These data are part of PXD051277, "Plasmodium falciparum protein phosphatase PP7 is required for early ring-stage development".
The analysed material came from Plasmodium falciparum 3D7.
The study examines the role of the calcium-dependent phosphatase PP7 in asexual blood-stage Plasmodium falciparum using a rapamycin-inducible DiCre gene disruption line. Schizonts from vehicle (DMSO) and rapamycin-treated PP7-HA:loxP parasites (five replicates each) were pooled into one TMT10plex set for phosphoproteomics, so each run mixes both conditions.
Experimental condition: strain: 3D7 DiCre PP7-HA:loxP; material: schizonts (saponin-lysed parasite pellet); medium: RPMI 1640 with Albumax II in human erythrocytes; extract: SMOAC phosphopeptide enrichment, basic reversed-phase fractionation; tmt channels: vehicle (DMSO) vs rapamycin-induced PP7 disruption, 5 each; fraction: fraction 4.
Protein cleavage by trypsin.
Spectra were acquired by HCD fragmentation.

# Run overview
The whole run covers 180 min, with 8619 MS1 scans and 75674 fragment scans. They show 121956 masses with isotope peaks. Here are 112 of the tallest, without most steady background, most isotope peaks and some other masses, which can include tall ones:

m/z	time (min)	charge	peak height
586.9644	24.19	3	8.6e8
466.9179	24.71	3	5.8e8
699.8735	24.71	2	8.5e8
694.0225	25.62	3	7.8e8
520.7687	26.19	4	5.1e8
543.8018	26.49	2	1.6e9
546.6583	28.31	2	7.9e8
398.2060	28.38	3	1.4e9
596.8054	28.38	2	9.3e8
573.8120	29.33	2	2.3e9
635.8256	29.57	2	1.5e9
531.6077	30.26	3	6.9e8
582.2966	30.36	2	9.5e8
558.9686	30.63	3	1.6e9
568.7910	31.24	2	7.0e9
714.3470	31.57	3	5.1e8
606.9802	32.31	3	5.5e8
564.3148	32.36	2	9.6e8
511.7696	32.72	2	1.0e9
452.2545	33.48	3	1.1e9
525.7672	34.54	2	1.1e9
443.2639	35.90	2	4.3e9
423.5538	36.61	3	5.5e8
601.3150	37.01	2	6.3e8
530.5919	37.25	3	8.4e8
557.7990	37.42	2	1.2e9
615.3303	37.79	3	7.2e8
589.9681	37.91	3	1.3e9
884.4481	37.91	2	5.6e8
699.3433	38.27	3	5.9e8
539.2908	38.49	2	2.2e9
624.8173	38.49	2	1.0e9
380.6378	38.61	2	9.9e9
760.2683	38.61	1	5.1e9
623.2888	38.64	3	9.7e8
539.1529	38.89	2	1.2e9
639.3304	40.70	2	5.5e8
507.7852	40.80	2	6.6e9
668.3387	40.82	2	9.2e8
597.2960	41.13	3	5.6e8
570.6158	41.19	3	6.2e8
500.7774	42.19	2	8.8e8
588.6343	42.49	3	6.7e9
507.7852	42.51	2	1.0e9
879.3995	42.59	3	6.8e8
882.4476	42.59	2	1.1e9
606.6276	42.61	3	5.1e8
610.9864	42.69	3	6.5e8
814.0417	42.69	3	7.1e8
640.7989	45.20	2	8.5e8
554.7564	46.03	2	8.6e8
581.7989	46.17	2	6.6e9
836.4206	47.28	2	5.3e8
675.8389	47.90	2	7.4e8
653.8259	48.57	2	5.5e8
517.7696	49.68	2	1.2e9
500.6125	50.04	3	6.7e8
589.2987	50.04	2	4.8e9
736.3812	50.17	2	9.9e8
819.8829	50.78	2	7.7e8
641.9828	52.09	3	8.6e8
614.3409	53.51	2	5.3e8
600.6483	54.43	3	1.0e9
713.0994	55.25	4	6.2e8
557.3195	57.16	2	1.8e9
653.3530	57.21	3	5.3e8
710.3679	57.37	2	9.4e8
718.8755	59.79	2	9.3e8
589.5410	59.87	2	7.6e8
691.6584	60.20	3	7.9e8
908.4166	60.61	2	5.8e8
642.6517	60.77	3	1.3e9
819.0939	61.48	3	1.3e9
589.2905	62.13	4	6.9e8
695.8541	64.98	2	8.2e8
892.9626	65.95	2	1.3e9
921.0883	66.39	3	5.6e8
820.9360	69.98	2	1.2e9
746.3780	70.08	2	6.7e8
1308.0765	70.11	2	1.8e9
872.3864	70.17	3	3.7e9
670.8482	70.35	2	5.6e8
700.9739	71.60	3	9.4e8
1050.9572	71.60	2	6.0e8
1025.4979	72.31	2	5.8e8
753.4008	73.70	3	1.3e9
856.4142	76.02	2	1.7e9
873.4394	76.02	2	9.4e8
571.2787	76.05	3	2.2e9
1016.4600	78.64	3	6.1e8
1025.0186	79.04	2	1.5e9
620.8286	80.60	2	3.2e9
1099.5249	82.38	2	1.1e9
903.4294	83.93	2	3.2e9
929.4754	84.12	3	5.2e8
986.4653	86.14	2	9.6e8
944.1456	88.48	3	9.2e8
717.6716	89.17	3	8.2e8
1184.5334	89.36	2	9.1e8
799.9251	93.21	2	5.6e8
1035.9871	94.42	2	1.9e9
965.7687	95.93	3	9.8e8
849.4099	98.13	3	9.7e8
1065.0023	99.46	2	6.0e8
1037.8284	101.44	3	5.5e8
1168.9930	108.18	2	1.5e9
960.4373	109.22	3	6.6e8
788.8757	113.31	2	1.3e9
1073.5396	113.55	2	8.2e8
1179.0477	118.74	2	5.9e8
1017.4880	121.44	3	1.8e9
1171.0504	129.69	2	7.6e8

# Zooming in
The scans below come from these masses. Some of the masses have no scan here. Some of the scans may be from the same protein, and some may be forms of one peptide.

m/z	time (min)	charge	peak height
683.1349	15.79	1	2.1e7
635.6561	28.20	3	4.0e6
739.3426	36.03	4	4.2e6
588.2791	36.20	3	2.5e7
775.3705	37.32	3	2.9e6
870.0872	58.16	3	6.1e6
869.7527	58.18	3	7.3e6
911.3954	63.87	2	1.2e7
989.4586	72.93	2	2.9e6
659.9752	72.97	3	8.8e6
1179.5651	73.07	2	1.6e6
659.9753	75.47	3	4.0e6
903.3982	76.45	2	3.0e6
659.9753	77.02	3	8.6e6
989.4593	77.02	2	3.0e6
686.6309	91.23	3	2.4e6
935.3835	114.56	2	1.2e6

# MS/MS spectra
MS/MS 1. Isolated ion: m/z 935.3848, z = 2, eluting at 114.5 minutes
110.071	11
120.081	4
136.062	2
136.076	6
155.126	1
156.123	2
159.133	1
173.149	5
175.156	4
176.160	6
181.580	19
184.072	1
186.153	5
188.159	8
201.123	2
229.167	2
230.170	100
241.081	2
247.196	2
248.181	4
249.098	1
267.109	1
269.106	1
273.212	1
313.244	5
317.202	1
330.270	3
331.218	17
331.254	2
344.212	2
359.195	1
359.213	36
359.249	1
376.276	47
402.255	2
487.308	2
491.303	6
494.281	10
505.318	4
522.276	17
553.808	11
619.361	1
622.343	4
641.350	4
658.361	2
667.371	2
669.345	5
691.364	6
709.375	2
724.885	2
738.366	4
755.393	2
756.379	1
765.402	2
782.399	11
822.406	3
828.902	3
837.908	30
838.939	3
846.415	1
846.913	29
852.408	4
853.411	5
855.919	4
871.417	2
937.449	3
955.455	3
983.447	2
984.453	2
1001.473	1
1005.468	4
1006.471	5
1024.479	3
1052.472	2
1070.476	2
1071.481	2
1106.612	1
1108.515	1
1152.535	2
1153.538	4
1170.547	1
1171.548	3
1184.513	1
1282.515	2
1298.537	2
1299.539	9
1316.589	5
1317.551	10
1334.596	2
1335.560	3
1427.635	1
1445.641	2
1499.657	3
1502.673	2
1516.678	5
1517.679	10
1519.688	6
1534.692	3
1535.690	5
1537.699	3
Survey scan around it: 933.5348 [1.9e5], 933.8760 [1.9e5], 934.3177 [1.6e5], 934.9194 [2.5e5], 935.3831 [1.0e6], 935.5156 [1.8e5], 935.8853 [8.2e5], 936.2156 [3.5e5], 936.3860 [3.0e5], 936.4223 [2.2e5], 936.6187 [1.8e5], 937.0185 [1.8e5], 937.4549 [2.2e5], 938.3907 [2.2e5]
Best candidate: (+229.16)-EYFS(+79.97)NMS(+79.97)MDK(+229.16)
Reliability: very strong
Protein: HECT-type E3 ubiquitin transferase (PF3D7_0826100, Q8IB94)
Peak labels: {"120.08": "immonium F", "136.08": "immonium Y", "230.17": "intact tag", "331.22": "a1", "359.21": "b1", "359.25": "y1-NH3", "376.28": "y1", "491.30": "y2", "494.28": "a2", "522.28": "b2", "622.34": "y3", "641.35": "a3", "669.35": "b3", "691.36": "y4-H3PO4", "738.37": "b4-H3PO4", "822.41": "y5-H3PO4", "852.41": "b5-H3PO4", "983.45": "b6-H3PO4", "984.45": "b6-H3PO4 13C"}

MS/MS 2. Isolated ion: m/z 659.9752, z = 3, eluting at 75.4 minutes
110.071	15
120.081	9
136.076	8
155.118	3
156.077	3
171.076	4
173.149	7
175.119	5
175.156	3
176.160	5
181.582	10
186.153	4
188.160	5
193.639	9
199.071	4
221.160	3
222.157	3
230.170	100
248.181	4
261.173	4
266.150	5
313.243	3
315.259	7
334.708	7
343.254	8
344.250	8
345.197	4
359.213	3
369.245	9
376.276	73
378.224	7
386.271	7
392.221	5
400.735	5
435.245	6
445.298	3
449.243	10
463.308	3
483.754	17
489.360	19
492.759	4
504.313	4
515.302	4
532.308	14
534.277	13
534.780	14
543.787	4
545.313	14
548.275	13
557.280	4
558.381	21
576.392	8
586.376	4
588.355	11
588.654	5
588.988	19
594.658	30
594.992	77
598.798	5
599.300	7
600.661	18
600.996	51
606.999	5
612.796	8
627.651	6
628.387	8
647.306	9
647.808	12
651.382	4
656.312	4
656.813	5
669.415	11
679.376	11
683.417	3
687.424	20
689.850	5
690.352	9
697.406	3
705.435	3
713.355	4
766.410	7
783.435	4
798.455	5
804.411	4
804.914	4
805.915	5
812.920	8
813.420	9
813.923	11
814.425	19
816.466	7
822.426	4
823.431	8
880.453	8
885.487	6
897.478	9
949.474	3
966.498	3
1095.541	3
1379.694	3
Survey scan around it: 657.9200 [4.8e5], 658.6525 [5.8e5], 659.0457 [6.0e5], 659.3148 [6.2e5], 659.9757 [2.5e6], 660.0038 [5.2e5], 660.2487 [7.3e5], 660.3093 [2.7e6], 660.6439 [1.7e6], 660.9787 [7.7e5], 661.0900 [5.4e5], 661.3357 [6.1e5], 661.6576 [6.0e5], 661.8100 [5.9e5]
Best candidate: (+229.16)-RYFSNS(+79.97)EES(+79.97)IK(+229.16)
Reliability: very strong
Protein: HECT-type E3 ubiquitin transferase (PF3D7_0826100, Q8IB94)
Peak labels: {"120.08": "immonium F", "136.08": "immonium Y", "193.64": "b1++", "230.17": "intact tag", "376.28": "y1", "386.27": "b1", "392.22": "b4++", "449.24": "b5++", "483.75": "b6-H3PO4++", "489.36": "y2", "532.31": "b2-NH3", "548.28": "b7-H3PO4++", "558.38": "y3-H3PO4", "612.80": "b8-H3PO4++", "679.38": "b3-NH3", "687.42": "y4-H3PO4", "766.41": "b4-NH3", "783.44": "b4", "816.47": "y5-H3PO4", "880.45": "b5-NH3", "897.48": "b5", "966.50": "b6-H3PO4", "1095.54": "b7-H3PO4"}

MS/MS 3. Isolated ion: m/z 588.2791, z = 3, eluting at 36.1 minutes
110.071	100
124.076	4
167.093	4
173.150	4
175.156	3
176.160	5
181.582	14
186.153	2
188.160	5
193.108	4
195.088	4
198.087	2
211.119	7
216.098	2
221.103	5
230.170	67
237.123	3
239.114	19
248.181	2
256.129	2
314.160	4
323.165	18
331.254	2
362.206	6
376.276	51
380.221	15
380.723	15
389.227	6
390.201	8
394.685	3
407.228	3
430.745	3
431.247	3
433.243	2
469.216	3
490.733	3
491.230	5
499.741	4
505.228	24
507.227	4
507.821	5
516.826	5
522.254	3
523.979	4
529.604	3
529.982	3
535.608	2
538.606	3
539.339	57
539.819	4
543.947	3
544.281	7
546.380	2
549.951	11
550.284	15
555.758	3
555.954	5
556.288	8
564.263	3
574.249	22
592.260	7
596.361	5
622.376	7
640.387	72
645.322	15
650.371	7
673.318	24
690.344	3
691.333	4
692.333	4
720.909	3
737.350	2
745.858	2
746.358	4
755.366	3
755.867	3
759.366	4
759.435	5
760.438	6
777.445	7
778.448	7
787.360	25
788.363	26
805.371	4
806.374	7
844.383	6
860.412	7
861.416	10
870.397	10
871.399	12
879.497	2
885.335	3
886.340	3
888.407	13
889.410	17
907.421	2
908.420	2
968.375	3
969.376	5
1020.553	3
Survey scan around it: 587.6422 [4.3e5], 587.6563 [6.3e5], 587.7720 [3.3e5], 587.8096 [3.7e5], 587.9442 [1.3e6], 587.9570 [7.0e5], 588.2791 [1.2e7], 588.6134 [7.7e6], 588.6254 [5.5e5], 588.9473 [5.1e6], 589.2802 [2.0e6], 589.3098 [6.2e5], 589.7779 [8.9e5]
Best candidate: (+229.16)-C(+57.02)DS(+79.97)VNTHTYK(+229.16)
Reliability: weak
Not ruled out: (+229.16)-C(+57.02)DSVNT(+79.97)HTYK(+229.16) (weak)
Protein: HECT-type E3 ubiquitin transferase (PF3D7_0826100, Q8IB94)
Peak labels (best match): {"110.07": "immonium H", "198.09": "internal NT-H2O", "211.12": "internal TH-CO", "216.10": "internal NT", "221.10": "internal TH-H2O", "230.17": "intact tag", "239.11": "internal TH", "362.21": "a1", "376.28": "y1", "380.22": "y4-H2O++", "389.23": "y4++", "390.20": "b1", "430.75": "y5-H2O++", "505.23": "b2", "539.34": "y2", "574.25": "b3-H3PO4", "622.38": "y3-H2O", "640.39": "y3", "673.32": "b4-H3PO4", "759.44": "y4-H2O", "777.45": "y4", "787.36": "b5-H3PO4", "885.34": "b5", "888.41": "b6-H3PO4", "968.38": "b6-H2O"}

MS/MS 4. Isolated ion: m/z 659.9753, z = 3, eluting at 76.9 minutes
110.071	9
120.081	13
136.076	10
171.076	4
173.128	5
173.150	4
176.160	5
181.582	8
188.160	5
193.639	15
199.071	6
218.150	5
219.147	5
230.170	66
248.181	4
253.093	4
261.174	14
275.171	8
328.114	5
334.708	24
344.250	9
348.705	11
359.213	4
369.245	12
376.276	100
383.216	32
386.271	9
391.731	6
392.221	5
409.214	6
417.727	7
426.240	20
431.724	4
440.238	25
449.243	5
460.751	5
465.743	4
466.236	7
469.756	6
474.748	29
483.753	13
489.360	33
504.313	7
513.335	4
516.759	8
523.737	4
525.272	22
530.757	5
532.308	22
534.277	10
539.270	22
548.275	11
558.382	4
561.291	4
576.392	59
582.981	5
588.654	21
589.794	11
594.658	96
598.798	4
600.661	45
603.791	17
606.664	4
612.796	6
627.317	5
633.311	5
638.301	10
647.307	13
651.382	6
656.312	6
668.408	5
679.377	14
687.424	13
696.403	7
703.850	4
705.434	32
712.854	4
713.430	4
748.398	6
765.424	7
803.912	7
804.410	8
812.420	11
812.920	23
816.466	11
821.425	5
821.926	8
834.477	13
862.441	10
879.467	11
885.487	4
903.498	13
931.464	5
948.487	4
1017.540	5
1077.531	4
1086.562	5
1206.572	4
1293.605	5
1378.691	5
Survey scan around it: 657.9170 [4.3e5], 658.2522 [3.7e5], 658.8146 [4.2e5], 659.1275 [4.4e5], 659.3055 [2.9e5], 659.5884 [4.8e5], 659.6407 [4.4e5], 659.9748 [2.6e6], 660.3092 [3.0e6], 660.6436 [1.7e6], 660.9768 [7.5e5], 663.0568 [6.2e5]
The same precursor as scan 2. A modification may sit on another residue here, which would move the fragments between the two sites. The peaks in common include scan 2's b1, b1++, y1 and y2.
Best candidate: (+229.16)-RYFS(+79.97)NS(+79.97)EESIK(+229.16)
Reliability: strong
Protein: HECT-type E3 ubiquitin transferase (PF3D7_0826100, Q8IB94)
Peak labels: {"120.08": "immonium F", "136.08": "immonium Y", "193.64": "b1++", "230.17": "intact tag", "275.17": "b2++", "348.71": "b3++", "376.28": "y1", "383.22": "b4-H3PO4++", "386.27": "b1", "440.24": "b5-H3PO4++", "489.36": "y2", "523.74": "b6-H3PO4++", "532.31": "b2-NH3", "558.38": "y3-H2O", "576.39": "y3", "627.32": "p-H3PO4+++", "668.41": "a3", "679.38": "b3-NH3", "687.42": "y4-H2O", "696.40": "b3", "705.43": "y4", "765.42": "b4-H3PO4", "816.47": "y5-H2O", "834.48": "y5", "879.47": "b5-H3PO4", "903.50": "y6-H3PO4", "1017.54": "y7-H3PO4"}

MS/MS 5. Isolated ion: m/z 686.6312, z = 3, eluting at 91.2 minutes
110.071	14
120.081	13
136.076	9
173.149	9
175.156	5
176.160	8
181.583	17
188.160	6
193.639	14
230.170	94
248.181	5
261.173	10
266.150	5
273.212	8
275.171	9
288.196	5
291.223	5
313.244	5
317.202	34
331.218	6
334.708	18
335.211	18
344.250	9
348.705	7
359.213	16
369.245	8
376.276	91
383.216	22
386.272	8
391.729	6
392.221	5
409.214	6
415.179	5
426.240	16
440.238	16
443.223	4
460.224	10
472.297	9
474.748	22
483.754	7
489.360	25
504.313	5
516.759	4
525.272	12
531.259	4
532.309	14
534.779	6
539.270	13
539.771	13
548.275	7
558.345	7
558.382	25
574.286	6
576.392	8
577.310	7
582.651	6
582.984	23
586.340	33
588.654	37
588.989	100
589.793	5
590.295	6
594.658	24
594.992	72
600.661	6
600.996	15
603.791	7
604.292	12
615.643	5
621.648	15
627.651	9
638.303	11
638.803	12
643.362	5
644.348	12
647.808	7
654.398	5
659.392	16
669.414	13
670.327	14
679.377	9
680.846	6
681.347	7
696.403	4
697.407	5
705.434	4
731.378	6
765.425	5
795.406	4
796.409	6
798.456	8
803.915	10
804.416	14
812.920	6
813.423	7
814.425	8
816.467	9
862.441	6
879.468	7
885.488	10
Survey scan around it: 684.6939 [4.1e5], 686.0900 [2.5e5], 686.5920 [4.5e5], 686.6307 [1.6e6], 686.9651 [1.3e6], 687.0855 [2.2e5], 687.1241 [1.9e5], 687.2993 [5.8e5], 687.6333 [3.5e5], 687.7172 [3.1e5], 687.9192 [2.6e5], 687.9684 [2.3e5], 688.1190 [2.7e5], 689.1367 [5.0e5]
Best candidate: not identified

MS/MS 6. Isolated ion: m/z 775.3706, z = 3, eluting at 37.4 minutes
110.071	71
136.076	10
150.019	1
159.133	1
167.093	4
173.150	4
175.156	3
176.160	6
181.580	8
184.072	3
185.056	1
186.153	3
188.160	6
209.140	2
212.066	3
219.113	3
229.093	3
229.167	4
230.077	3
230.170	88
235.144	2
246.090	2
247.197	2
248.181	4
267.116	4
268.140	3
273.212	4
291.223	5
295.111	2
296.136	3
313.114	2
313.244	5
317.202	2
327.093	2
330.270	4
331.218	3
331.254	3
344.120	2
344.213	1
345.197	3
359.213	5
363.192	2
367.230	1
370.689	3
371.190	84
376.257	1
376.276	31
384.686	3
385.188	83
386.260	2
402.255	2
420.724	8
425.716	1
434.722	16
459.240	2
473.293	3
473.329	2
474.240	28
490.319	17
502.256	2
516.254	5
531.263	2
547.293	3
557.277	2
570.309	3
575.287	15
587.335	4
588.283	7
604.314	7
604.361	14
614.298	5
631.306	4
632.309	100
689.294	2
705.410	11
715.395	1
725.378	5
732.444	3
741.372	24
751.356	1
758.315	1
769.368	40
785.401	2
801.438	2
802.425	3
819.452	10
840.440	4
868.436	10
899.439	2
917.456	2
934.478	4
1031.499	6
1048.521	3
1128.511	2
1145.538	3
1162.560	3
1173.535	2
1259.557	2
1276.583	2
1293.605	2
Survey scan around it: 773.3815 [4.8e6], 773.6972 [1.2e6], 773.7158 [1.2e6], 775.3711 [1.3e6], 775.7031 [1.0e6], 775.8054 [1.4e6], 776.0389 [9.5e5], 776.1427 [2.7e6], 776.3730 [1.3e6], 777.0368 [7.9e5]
Best candidate: (+229.16)-EDTGHVYMNNDNTNNK(+229.16)
Reliability: very strong
Protein: HECT-type E3 ubiquitin transferase (PF3D7_0826100, Q8IB94)
Peak labels: {"110.07": "immonium H", "136.08": "immonium Y", "229.09": "internal NN", "230.08": "internal ND", "230.17": "intact tag", "246.09": "internal MN", "267.12": "internal YM-CO", "295.11": "internal YM", "296.14": "internal TGH", "331.22": "a1", "344.12": "internal NND", "359.21": "b1", "376.28": "y1", "385.19": "b5++", "425.72": "b6-H2O++", "434.72": "b6++", "473.29": "y2-NH3", "474.24": "b2", "490.32": "y2", "516.25": "b7++", "547.29": "a3", "557.28": "b3-H2O", "575.29": "b3", "587.34": "y3-NH3", "604.31": "a4", "604.36": "y3", "614.30": "b4-H2O", "632.31": "b4", "705.41": "y4", "741.37": "a5", "751.36": "b5-H2O", "769.37": "b5", "801.44": "y5-H2O", "802.43": "y5-NH3", "819.45": "y5", "840.44": "a6", "868.44": "b6", "917.46": "y6-NH3", "934.48": "y6", "1031.50": "b7", "1048.52": "y7", "1145.54": "y8-NH3", "1162.56": "p++", "1259.56": "b9-NH3", "1276.58": "b9", "1293.61": "y9"}

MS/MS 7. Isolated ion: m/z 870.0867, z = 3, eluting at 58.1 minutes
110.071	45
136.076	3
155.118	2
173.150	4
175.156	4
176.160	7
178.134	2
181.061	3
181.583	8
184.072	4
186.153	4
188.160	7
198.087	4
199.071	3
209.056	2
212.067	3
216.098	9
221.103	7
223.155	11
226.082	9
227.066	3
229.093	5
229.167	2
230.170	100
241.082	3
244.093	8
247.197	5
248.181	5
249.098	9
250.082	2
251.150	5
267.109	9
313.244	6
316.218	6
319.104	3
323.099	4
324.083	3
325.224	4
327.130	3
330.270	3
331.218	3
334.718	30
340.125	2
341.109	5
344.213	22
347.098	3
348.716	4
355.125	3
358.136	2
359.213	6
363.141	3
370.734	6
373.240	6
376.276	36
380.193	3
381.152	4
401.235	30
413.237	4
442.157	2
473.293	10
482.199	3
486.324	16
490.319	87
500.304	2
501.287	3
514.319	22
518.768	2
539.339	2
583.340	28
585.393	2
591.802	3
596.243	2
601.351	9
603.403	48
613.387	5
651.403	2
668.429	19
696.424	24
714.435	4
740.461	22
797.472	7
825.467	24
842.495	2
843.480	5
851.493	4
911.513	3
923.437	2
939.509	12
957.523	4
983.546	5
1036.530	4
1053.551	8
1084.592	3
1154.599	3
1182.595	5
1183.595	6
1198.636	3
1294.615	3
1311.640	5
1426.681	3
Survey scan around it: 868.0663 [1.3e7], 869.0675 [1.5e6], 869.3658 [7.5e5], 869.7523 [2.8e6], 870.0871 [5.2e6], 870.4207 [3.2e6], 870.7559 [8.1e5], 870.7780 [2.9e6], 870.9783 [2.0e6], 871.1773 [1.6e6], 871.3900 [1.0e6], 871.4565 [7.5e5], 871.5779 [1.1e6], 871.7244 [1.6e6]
Best candidate: (+229.16)-NGIS(+79.97)LENNEENTNEHINK(+229.16) picked at isotope +1
Reliability: very strong
Protein: HECT-type E3 ubiquitin transferase (PF3D7_0826100, Q8IB94)
Peak labels: {"110.07": "immonium H", "198.09": "internal NT-H2O", "216.10": "internal NT", "223.16": "internal HI-CO", "226.08": "internal EN-H2O", "229.09": "internal NN", "230.17": "intact tag", "244.09": "internal EN", "249.10": "internal EH-H2O", "251.15": "internal HI", "267.11": "internal EH", "316.22": "a1", "340.13": "internal ENN-H2O", "344.21": "b1", "358.14": "internal ENN", "363.14": "internal NEH-H2O", "370.73": "y4++", "373.24": "a2", "376.28": "y1", "380.19": "internal EHI", "381.15": "internal NEH", "401.24": "b2", "473.29": "y2-NH3", "482.20": "internal TNEH", "486.32": "a3", "490.32": "y2", "514.32": "b3", "583.34": "b4-H3PO4", "585.39": "y3-H2O", "603.40": "y3", "696.42": "b5-H3PO4", "740.46": "y4", "825.47": "b6-H3PO4", "851.49": "y5-H2O", "923.44": "b6", "939.51": "b7-H3PO4", "983.55": "y6", "1053.55": "b8-H3PO4", "1084.59": "y7", "1182.60": "b9-H3PO4", "1183.60": "b9-H3PO4 13C", "1198.64": "y8", "1311.64": "b10-H3PO4"}

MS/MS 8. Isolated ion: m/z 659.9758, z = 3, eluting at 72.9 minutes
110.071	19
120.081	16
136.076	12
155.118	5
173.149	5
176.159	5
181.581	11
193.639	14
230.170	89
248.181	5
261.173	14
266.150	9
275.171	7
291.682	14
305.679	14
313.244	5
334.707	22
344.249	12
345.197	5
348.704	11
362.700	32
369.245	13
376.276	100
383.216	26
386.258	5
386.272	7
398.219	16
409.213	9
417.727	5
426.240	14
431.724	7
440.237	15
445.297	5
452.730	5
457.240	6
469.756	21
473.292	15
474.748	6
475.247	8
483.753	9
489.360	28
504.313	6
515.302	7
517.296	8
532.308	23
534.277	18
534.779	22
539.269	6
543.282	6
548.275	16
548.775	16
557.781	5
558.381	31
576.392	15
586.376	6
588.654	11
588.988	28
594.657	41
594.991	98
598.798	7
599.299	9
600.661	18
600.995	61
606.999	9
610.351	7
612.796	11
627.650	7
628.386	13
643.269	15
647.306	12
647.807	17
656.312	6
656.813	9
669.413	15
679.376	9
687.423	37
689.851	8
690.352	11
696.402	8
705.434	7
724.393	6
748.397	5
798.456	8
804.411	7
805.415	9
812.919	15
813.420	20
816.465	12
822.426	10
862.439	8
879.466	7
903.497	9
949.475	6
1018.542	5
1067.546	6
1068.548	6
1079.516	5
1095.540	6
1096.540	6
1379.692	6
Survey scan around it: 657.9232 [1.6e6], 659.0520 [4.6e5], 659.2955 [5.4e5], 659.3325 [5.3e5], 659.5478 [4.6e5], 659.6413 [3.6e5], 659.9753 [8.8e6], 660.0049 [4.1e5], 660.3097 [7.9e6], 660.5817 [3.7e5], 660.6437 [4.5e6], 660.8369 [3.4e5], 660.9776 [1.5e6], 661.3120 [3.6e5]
Same precursor as scan 4, but 4 min earlier. A modification may sit on another residue here, which would move the fragments between the two sites. Recurring here: scan 4's b1, b1++, b2++, b3, b3++, y1 and y2.
Best candidate: (+229.16)-RYFS(+79.97)NSEES(+79.97)IK(+229.16)
Reliability: very strong
Protein: HECT-type E3 ubiquitin transferase (PF3D7_0826100, Q8IB94)
Peak labels: {"120.08": "immonium F", "136.08": "immonium Y", "193.64": "b1++", "230.17": "intact tag", "275.17": "b2++", "348.70": "b3++", "376.28": "y1", "383.22": "b4-H3PO4++", "386.27": "b1", "440.24": "b5-H3PO4++", "483.75": "b6-H3PO4++", "489.36": "y2", "532.31": "b2-NH3", "548.28": "b7-H3PO4++", "548.78": "b7-H3PO4++ 13C", "558.38": "y3-H3PO4", "612.80": "b8-H3PO4++", "679.38": "b3-NH3", "687.42": "y4-H3PO4", "696.40": "b3", "816.47": "y5-H3PO4", "879.47": "b5-H3PO4", "903.50": "y6-H3PO4", "1095.54": "b7-H3PO4", "1096.54": "b7-H3PO4 13C"}

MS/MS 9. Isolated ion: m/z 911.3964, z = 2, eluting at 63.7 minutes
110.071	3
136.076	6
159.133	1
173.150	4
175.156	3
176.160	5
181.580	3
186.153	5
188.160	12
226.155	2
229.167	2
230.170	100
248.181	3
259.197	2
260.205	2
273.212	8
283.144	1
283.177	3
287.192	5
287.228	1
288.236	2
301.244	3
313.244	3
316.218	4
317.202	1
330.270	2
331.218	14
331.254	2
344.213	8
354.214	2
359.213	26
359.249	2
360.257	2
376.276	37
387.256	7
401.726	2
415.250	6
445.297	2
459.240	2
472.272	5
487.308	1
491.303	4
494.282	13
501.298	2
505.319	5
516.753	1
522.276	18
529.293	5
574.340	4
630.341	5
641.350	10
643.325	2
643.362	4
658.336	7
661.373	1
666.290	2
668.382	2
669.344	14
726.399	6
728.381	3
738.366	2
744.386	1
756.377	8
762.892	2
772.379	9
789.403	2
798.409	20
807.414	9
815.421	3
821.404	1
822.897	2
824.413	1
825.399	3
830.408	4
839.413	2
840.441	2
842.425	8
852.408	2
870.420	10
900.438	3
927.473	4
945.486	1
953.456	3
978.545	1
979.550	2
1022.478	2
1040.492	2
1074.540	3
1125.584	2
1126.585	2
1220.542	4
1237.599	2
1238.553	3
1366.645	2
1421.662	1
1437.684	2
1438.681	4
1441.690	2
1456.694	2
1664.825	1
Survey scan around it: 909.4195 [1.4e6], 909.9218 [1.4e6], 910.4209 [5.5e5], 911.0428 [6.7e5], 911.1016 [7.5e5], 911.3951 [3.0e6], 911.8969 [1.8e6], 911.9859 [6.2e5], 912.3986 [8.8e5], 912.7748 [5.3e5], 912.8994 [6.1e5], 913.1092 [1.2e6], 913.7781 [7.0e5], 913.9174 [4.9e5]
Compared with scan 1, this peptide measures about 47.98 Da lighter. Recurring here: that scan's b1, b2, b3, y1 and y2.
Best candidate: (+229.16)-EYFSNM(+15.99)S(+79.97)M(+15.99)DK(+229.16)
Reliability: very strong
Protein: HECT-type E3 ubiquitin transferase (PF3D7_0826100, Q8IB94)
Peak labels: {"136.08": "immonium Y", "230.17": "intact tag", "331.22": "a1", "359.21": "b1", "359.25": "y1-NH3", "376.28": "y1", "491.30": "y2", "494.28": "a2", "522.28": "b2", "574.34": "y3-CH4SO", "641.35": "a3", "669.34": "b3", "728.38": "a4", "738.37": "b4-H2O", "756.38": "b4", "842.43": "a5", "852.41": "b5-H2O", "870.42": "b5", "953.46": "b6-CH4SO"}

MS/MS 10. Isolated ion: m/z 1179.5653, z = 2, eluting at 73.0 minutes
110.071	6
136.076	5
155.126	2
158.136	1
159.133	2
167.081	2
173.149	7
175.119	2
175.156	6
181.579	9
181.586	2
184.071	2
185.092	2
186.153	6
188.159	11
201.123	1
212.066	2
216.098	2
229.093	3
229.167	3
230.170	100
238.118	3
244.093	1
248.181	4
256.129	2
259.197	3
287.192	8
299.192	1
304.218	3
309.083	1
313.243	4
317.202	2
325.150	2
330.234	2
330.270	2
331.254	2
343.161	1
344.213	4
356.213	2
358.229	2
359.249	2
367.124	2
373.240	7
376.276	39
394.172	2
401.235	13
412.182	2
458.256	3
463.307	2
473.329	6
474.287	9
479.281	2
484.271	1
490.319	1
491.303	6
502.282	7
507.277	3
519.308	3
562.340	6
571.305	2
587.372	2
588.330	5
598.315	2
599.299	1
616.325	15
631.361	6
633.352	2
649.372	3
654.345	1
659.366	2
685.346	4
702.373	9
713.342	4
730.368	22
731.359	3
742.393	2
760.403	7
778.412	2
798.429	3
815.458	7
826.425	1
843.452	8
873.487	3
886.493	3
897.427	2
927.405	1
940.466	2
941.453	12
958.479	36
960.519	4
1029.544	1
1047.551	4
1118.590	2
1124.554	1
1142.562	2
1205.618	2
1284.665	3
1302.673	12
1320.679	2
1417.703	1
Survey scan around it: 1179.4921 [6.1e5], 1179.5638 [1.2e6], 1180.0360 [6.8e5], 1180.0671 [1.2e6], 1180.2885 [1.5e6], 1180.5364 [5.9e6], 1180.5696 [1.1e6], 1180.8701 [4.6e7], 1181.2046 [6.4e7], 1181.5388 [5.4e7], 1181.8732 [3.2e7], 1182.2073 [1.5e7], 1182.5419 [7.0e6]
Best candidate: (+229.16)-GNTNNLDPSASS(+79.97)LESADK(+229.16)
Reliability: weak
Not ruled out: (+229.16)-GNTNNLDPSAS(+79.97)SLESADK(+229.16) (very weak); (+229.16)-GNTNNLDPSASSLES(+79.97)ADK(+229.16) (very weak)
Protein: HECT-type E3 ubiquitin transferase (PF3D7_0826100, Q8IB94)
Peak labels (best match): {"167.08": "internal PS-H2O", "185.09": "internal PS", "216.10": "internal NT", "229.09": "internal NN", "230.17": "intact tag", "238.12": "internal PSA-H2O", "256.13": "internal PSA", "259.20": "a1", "287.19": "b1", "343.16": "internal NLD", "359.25": "y1-NH3", "373.24": "a2", "376.28": "y1", "401.24": "b2", "474.29": "a3", "484.27": "b3-H2O", "491.30": "y2", "502.28": "b3", "562.34": "y3", "588.33": "a4", "598.32": "b4-H2O", "599.30": "b4-NH3", "616.33": "b4", "631.36": "y4-H2O", "649.37": "y4", "702.37": "a5", "713.34": "b5-NH3", "730.37": "b5", "760.40": "y5-H2O", "778.41": "y5", "815.46": "a6", "826.43": "b6-NH3", "843.45": "b6", "873.49": "y6-H2O", "940.47": "b7-H2O", "941.45": "b7-NH3", "958.48": "b7", "960.52": "y7-H3PO4", "1047.55": "y8-H3PO4", "1118.59": "y9-H3PO4", "1124.55": "b9-H2O", "1142.56": "b9", "1205.62": "y10-H3PO4", "1302.67": "y11-H3PO4", "1417.70": "y12-H3PO4"}

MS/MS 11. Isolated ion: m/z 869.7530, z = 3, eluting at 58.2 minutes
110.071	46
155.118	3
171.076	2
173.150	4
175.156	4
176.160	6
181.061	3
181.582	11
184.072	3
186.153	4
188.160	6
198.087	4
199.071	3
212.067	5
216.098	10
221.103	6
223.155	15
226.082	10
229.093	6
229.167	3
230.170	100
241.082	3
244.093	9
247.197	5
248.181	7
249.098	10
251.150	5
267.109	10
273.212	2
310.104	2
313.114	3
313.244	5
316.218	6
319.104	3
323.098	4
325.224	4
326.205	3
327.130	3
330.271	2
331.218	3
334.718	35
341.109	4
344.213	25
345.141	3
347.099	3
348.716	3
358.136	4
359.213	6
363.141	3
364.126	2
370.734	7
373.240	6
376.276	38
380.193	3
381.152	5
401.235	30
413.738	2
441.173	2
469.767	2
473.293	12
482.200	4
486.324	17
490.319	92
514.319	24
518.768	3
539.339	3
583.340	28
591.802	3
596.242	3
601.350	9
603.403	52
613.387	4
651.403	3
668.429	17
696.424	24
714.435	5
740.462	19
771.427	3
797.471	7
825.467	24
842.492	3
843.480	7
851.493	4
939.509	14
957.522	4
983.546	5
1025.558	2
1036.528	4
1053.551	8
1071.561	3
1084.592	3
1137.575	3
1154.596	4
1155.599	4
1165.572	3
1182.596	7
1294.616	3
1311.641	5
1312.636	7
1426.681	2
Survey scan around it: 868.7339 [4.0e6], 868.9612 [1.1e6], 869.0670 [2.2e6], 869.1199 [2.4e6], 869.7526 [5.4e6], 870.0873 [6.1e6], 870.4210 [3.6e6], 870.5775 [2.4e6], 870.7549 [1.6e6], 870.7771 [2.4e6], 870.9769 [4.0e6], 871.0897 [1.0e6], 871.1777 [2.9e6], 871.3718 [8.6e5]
Best candidate: (+229.16)-NGIS(+79.97)LENNEENTNEHINK(+229.16)
Reliability: strong
Not ruled out: (+229.16)-NGISLENNEENT(+79.97)NEHINK(+229.16) (very weak)
Protein: HECT-type E3 ubiquitin transferase (PF3D7_0826100, Q8IB94)
Peak labels (best match): {"110.07": "immonium H", "198.09": "internal NT-H2O", "216.10": "internal NT", "223.16": "internal HI-CO", "226.08": "internal EN-H2O", "229.09": "internal NN", "230.17": "intact tag", "244.09": "internal EN", "249.10": "internal EH-H2O", "251.15": "internal HI", "267.11": "internal EH", "316.22": "a1", "327.13": "internal ENT-H2O", "344.21": "b1", "345.14": "internal ENT", "358.14": "internal ENN", "363.14": "internal NEH-H2O", "370.73": "y4++", "373.24": "a2", "376.28": "y1", "380.19": "internal EHI", "381.15": "internal NEH", "401.24": "b2", "473.29": "y2-NH3", "482.20": "internal TNEH", "486.32": "a3", "490.32": "y2", "514.32": "b3", "583.34": "b4-H3PO4", "603.40": "y3", "696.42": "b5-H3PO4", "740.46": "y4", "825.47": "b6-H3PO4", "851.49": "y5-H2O", "939.51": "b7-H3PO4", "983.55": "y6", "1053.55": "b8-H3PO4", "1084.59": "y7", "1182.60": "b9-H3PO4", "1311.64": "b10-H3PO4", "1312.64": "b10-H3PO4 13C"}

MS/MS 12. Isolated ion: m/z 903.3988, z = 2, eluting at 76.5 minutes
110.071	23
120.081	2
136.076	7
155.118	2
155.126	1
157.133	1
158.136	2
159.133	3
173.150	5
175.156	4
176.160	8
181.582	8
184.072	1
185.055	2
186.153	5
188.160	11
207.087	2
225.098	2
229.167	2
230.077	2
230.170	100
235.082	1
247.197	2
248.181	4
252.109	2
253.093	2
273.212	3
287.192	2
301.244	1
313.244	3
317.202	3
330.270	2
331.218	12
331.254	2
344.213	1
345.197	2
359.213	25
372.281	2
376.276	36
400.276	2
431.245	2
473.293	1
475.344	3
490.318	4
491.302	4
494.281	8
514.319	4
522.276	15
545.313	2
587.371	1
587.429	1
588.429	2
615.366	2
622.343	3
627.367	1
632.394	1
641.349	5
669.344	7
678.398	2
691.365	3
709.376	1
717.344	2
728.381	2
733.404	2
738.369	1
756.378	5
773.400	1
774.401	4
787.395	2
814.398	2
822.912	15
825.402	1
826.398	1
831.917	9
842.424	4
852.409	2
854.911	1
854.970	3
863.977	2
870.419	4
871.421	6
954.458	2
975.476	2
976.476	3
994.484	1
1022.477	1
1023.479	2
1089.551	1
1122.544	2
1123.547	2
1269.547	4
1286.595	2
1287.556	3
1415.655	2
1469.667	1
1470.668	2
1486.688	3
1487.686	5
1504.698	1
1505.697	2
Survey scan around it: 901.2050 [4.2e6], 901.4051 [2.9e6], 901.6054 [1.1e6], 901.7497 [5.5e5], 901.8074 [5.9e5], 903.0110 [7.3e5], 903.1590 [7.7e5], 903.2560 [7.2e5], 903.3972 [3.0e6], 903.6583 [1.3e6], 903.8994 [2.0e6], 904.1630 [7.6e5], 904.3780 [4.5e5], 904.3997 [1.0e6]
Compared with scan 9, the neutral mass is about 16.00 Da lighter. The peaks in common include scan 9's b1, b2, b3, b4, b5, y1 and y2.
Best candidate: (+229.16)-EYFSNM(+15.99)S(+79.97)MDK(+229.16)
Reliability: very strong
Protein: HECT-type E3 ubiquitin transferase (PF3D7_0826100, Q8IB94)
Peak labels: {"120.08": "immonium F", "136.08": "immonium Y", "230.17": "intact tag", "331.22": "a1", "359.21": "b1", "376.28": "y1", "473.29": "y2-H2O", "491.30": "y2", "494.28": "a2", "522.28": "b2", "622.34": "y3", "641.35": "a3", "669.34": "b3", "691.37": "y4-H3PO4", "728.38": "a4", "738.37": "b4-H2O", "756.38": "b4", "842.42": "a5", "852.41": "b5-H2O", "870.42": "b5"}

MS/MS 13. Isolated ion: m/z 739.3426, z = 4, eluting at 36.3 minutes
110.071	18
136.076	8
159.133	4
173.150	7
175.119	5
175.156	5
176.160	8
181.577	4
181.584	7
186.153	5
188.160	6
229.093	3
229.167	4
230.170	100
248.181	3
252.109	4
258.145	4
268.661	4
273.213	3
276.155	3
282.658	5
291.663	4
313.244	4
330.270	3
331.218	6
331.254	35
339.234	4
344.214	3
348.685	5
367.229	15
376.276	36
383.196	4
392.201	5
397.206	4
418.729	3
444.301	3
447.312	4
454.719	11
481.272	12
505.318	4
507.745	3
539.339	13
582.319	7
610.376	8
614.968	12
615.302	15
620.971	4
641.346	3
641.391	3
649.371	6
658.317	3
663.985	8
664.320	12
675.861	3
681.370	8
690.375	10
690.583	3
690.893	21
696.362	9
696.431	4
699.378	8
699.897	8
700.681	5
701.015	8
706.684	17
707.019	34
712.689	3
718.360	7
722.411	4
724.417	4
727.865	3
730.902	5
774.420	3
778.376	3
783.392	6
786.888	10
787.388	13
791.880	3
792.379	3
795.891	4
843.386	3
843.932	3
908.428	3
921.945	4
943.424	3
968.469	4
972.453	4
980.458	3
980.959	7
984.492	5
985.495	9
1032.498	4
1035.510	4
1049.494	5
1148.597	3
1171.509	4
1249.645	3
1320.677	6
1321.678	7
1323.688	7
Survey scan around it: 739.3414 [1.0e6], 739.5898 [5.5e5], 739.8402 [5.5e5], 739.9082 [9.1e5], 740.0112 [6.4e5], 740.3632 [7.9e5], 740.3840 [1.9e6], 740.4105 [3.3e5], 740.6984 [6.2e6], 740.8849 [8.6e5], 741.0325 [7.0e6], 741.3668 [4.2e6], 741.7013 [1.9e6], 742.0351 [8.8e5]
Best candidate: (+229.16)-HNTNSC(+57.02)NNIHNNRES(+79.97)ENAYK(+229.16)
Reliability: very strong
Protein: HECT-type E3 ubiquitin transferase (PF3D7_0826100, Q8IB94)
Peak labels: {"110.07": "immonium H", "136.08": "immonium Y", "230.17": "intact tag", "282.66": "b3-H2O++", "291.66": "b3++", "339.23": "a1", "348.69": "b4++", "367.23": "b1", "376.28": "y1", "383.20": "b5-H2O++", "392.20": "b5++", "481.27": "b2", "539.34": "y2", "582.32": "b3", "610.38": "y3", "696.36": "b4", "718.36": "y10-H3PO4++", "724.42": "y4", "783.39": "b5", "786.89": "y11-H3PO4++", "787.39": "y11-H3PO4++ 13C", "943.42": "b6", "1171.51": "b8", "1321.68": "y9-H3PO4"}

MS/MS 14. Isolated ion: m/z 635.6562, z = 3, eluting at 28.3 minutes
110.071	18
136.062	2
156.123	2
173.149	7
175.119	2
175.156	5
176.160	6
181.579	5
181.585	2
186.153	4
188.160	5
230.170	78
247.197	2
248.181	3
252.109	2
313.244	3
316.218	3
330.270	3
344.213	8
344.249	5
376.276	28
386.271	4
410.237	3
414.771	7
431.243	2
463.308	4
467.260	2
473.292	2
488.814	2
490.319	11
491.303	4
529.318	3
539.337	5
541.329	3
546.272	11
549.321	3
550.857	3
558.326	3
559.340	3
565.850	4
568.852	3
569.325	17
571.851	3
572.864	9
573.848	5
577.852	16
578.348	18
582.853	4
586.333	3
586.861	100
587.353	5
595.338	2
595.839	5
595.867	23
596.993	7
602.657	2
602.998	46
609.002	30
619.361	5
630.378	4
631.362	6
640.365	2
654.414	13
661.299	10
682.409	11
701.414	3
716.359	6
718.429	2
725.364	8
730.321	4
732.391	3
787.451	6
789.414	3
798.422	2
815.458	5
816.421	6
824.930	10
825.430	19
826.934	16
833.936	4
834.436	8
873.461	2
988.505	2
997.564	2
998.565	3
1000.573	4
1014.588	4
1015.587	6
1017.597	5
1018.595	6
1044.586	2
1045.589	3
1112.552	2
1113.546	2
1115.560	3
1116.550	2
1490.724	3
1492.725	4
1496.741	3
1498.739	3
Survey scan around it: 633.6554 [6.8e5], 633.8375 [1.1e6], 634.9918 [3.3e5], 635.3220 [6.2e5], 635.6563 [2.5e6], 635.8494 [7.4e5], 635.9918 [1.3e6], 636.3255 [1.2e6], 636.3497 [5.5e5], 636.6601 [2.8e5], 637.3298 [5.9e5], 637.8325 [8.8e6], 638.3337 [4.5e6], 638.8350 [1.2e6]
Best candidate: (+229.16)-NSDDS(+79.97)TK(+229.16)QDK(+229.16)
Reliability: very strong
Protein: HECT-type E3 ubiquitin transferase (PF3D7_0826100, Q8IB94)
Peak labels: {"230.17": "intact tag", "316.22": "a1", "344.21": "b1", "376.28": "y1", "431.24": "b2", "473.29": "y2-H2O", "488.81": "y4++", "491.30": "y2", "539.34": "y5++", "546.27": "b3", "573.85": "y6-H3PO4++", "603.00": "p-H3PO4+++", "619.36": "y3", "631.36": "y7-H3PO4++", "661.30": "b4", "716.36": "b9-H3PO4++", "730.32": "b5-H3PO4", "732.39": "y9-H3PO4++"}

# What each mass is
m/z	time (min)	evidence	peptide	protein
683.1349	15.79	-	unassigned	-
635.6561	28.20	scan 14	(+229.16)-NSDDS(+79.97)TK(+229.16)QDK(+229.16)	HECT-type E3 ubiquitin transferase (Q8IB94)
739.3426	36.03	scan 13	(+229.16)-HNTNSC(+57.02)NNIHNNRES(+79.97)ENAYK(+229.16)	HECT-type E3 ubiquitin transferase (Q8IB94)
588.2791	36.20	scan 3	(+229.16)-C(+57.02)DS(+79.97)VNTHTYK(+229.16) (site uncertain)	HECT-type E3 ubiquitin transferase (Q8IB94)
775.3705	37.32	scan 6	(+229.16)-EDTGHVYMNNDNTNNK(+229.16)	HECT-type E3 ubiquitin transferase (Q8IB94)
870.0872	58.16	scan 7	(+229.16)-NGIS(+79.97)LENNEENTNEHINK(+229.16) picked at isotope +1	HECT-type E3 ubiquitin transferase (Q8IB94)
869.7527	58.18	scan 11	(+229.16)-NGIS(+79.97)LENNEENTNEHINK(+229.16) (site uncertain)	HECT-type E3 ubiquitin transferase (Q8IB94)
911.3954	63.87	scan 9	(+229.16)-EYFSNM(+15.99)S(+79.97)M(+15.99)DK(+229.16)	HECT-type E3 ubiquitin transferase (Q8IB94)
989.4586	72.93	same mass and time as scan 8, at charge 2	(+229.16)-RYFS(+79.97)NSEES(+79.97)IK(+229.16)	HECT-type E3 ubiquitin transferase (Q8IB94)
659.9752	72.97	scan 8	(+229.16)-RYFS(+79.97)NSEES(+79.97)IK(+229.16)	HECT-type E3 ubiquitin transferase (Q8IB94)
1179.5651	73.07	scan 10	(+229.16)-GNTNNLDPSASS(+79.97)LESADK(+229.16) (site uncertain)	HECT-type E3 ubiquitin transferase (Q8IB94)
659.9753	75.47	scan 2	(+229.16)-RYFSNS(+79.97)EES(+79.97)IK(+229.16)	HECT-type E3 ubiquitin transferase (Q8IB94)
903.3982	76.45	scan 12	(+229.16)-EYFSNM(+15.99)S(+79.97)MDK(+229.16)	HECT-type E3 ubiquitin transferase (Q8IB94)
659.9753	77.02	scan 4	(+229.16)-RYFS(+79.97)NS(+79.97)EESIK(+229.16)	HECT-type E3 ubiquitin transferase (Q8IB94)
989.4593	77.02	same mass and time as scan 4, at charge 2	(+229.16)-RYFS(+79.97)NS(+79.97)EESIK(+229.16)	HECT-type E3 ubiquitin transferase (Q8IB94)
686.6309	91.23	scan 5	unassigned	-
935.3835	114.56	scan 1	(+229.16)-EYFS(+79.97)NMS(+79.97)MDK(+229.16)	HECT-type E3 ubiquitin transferase (Q8IB94)

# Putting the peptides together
- Scans 1, 2, 3, 4, 6, 7, 8, 9, 10, 11, 12, 13 and 14: 8 peptides of HECT-type E3 ubiquitin transferase (PF3D7_0826100, Q8IB94). These scans cover residues 529-544, 1522-1541, 1781-1791, 2802-2811, 3128-3137, 3505-3522, 4427-4436 and 5581-5598 of its 8591 residues.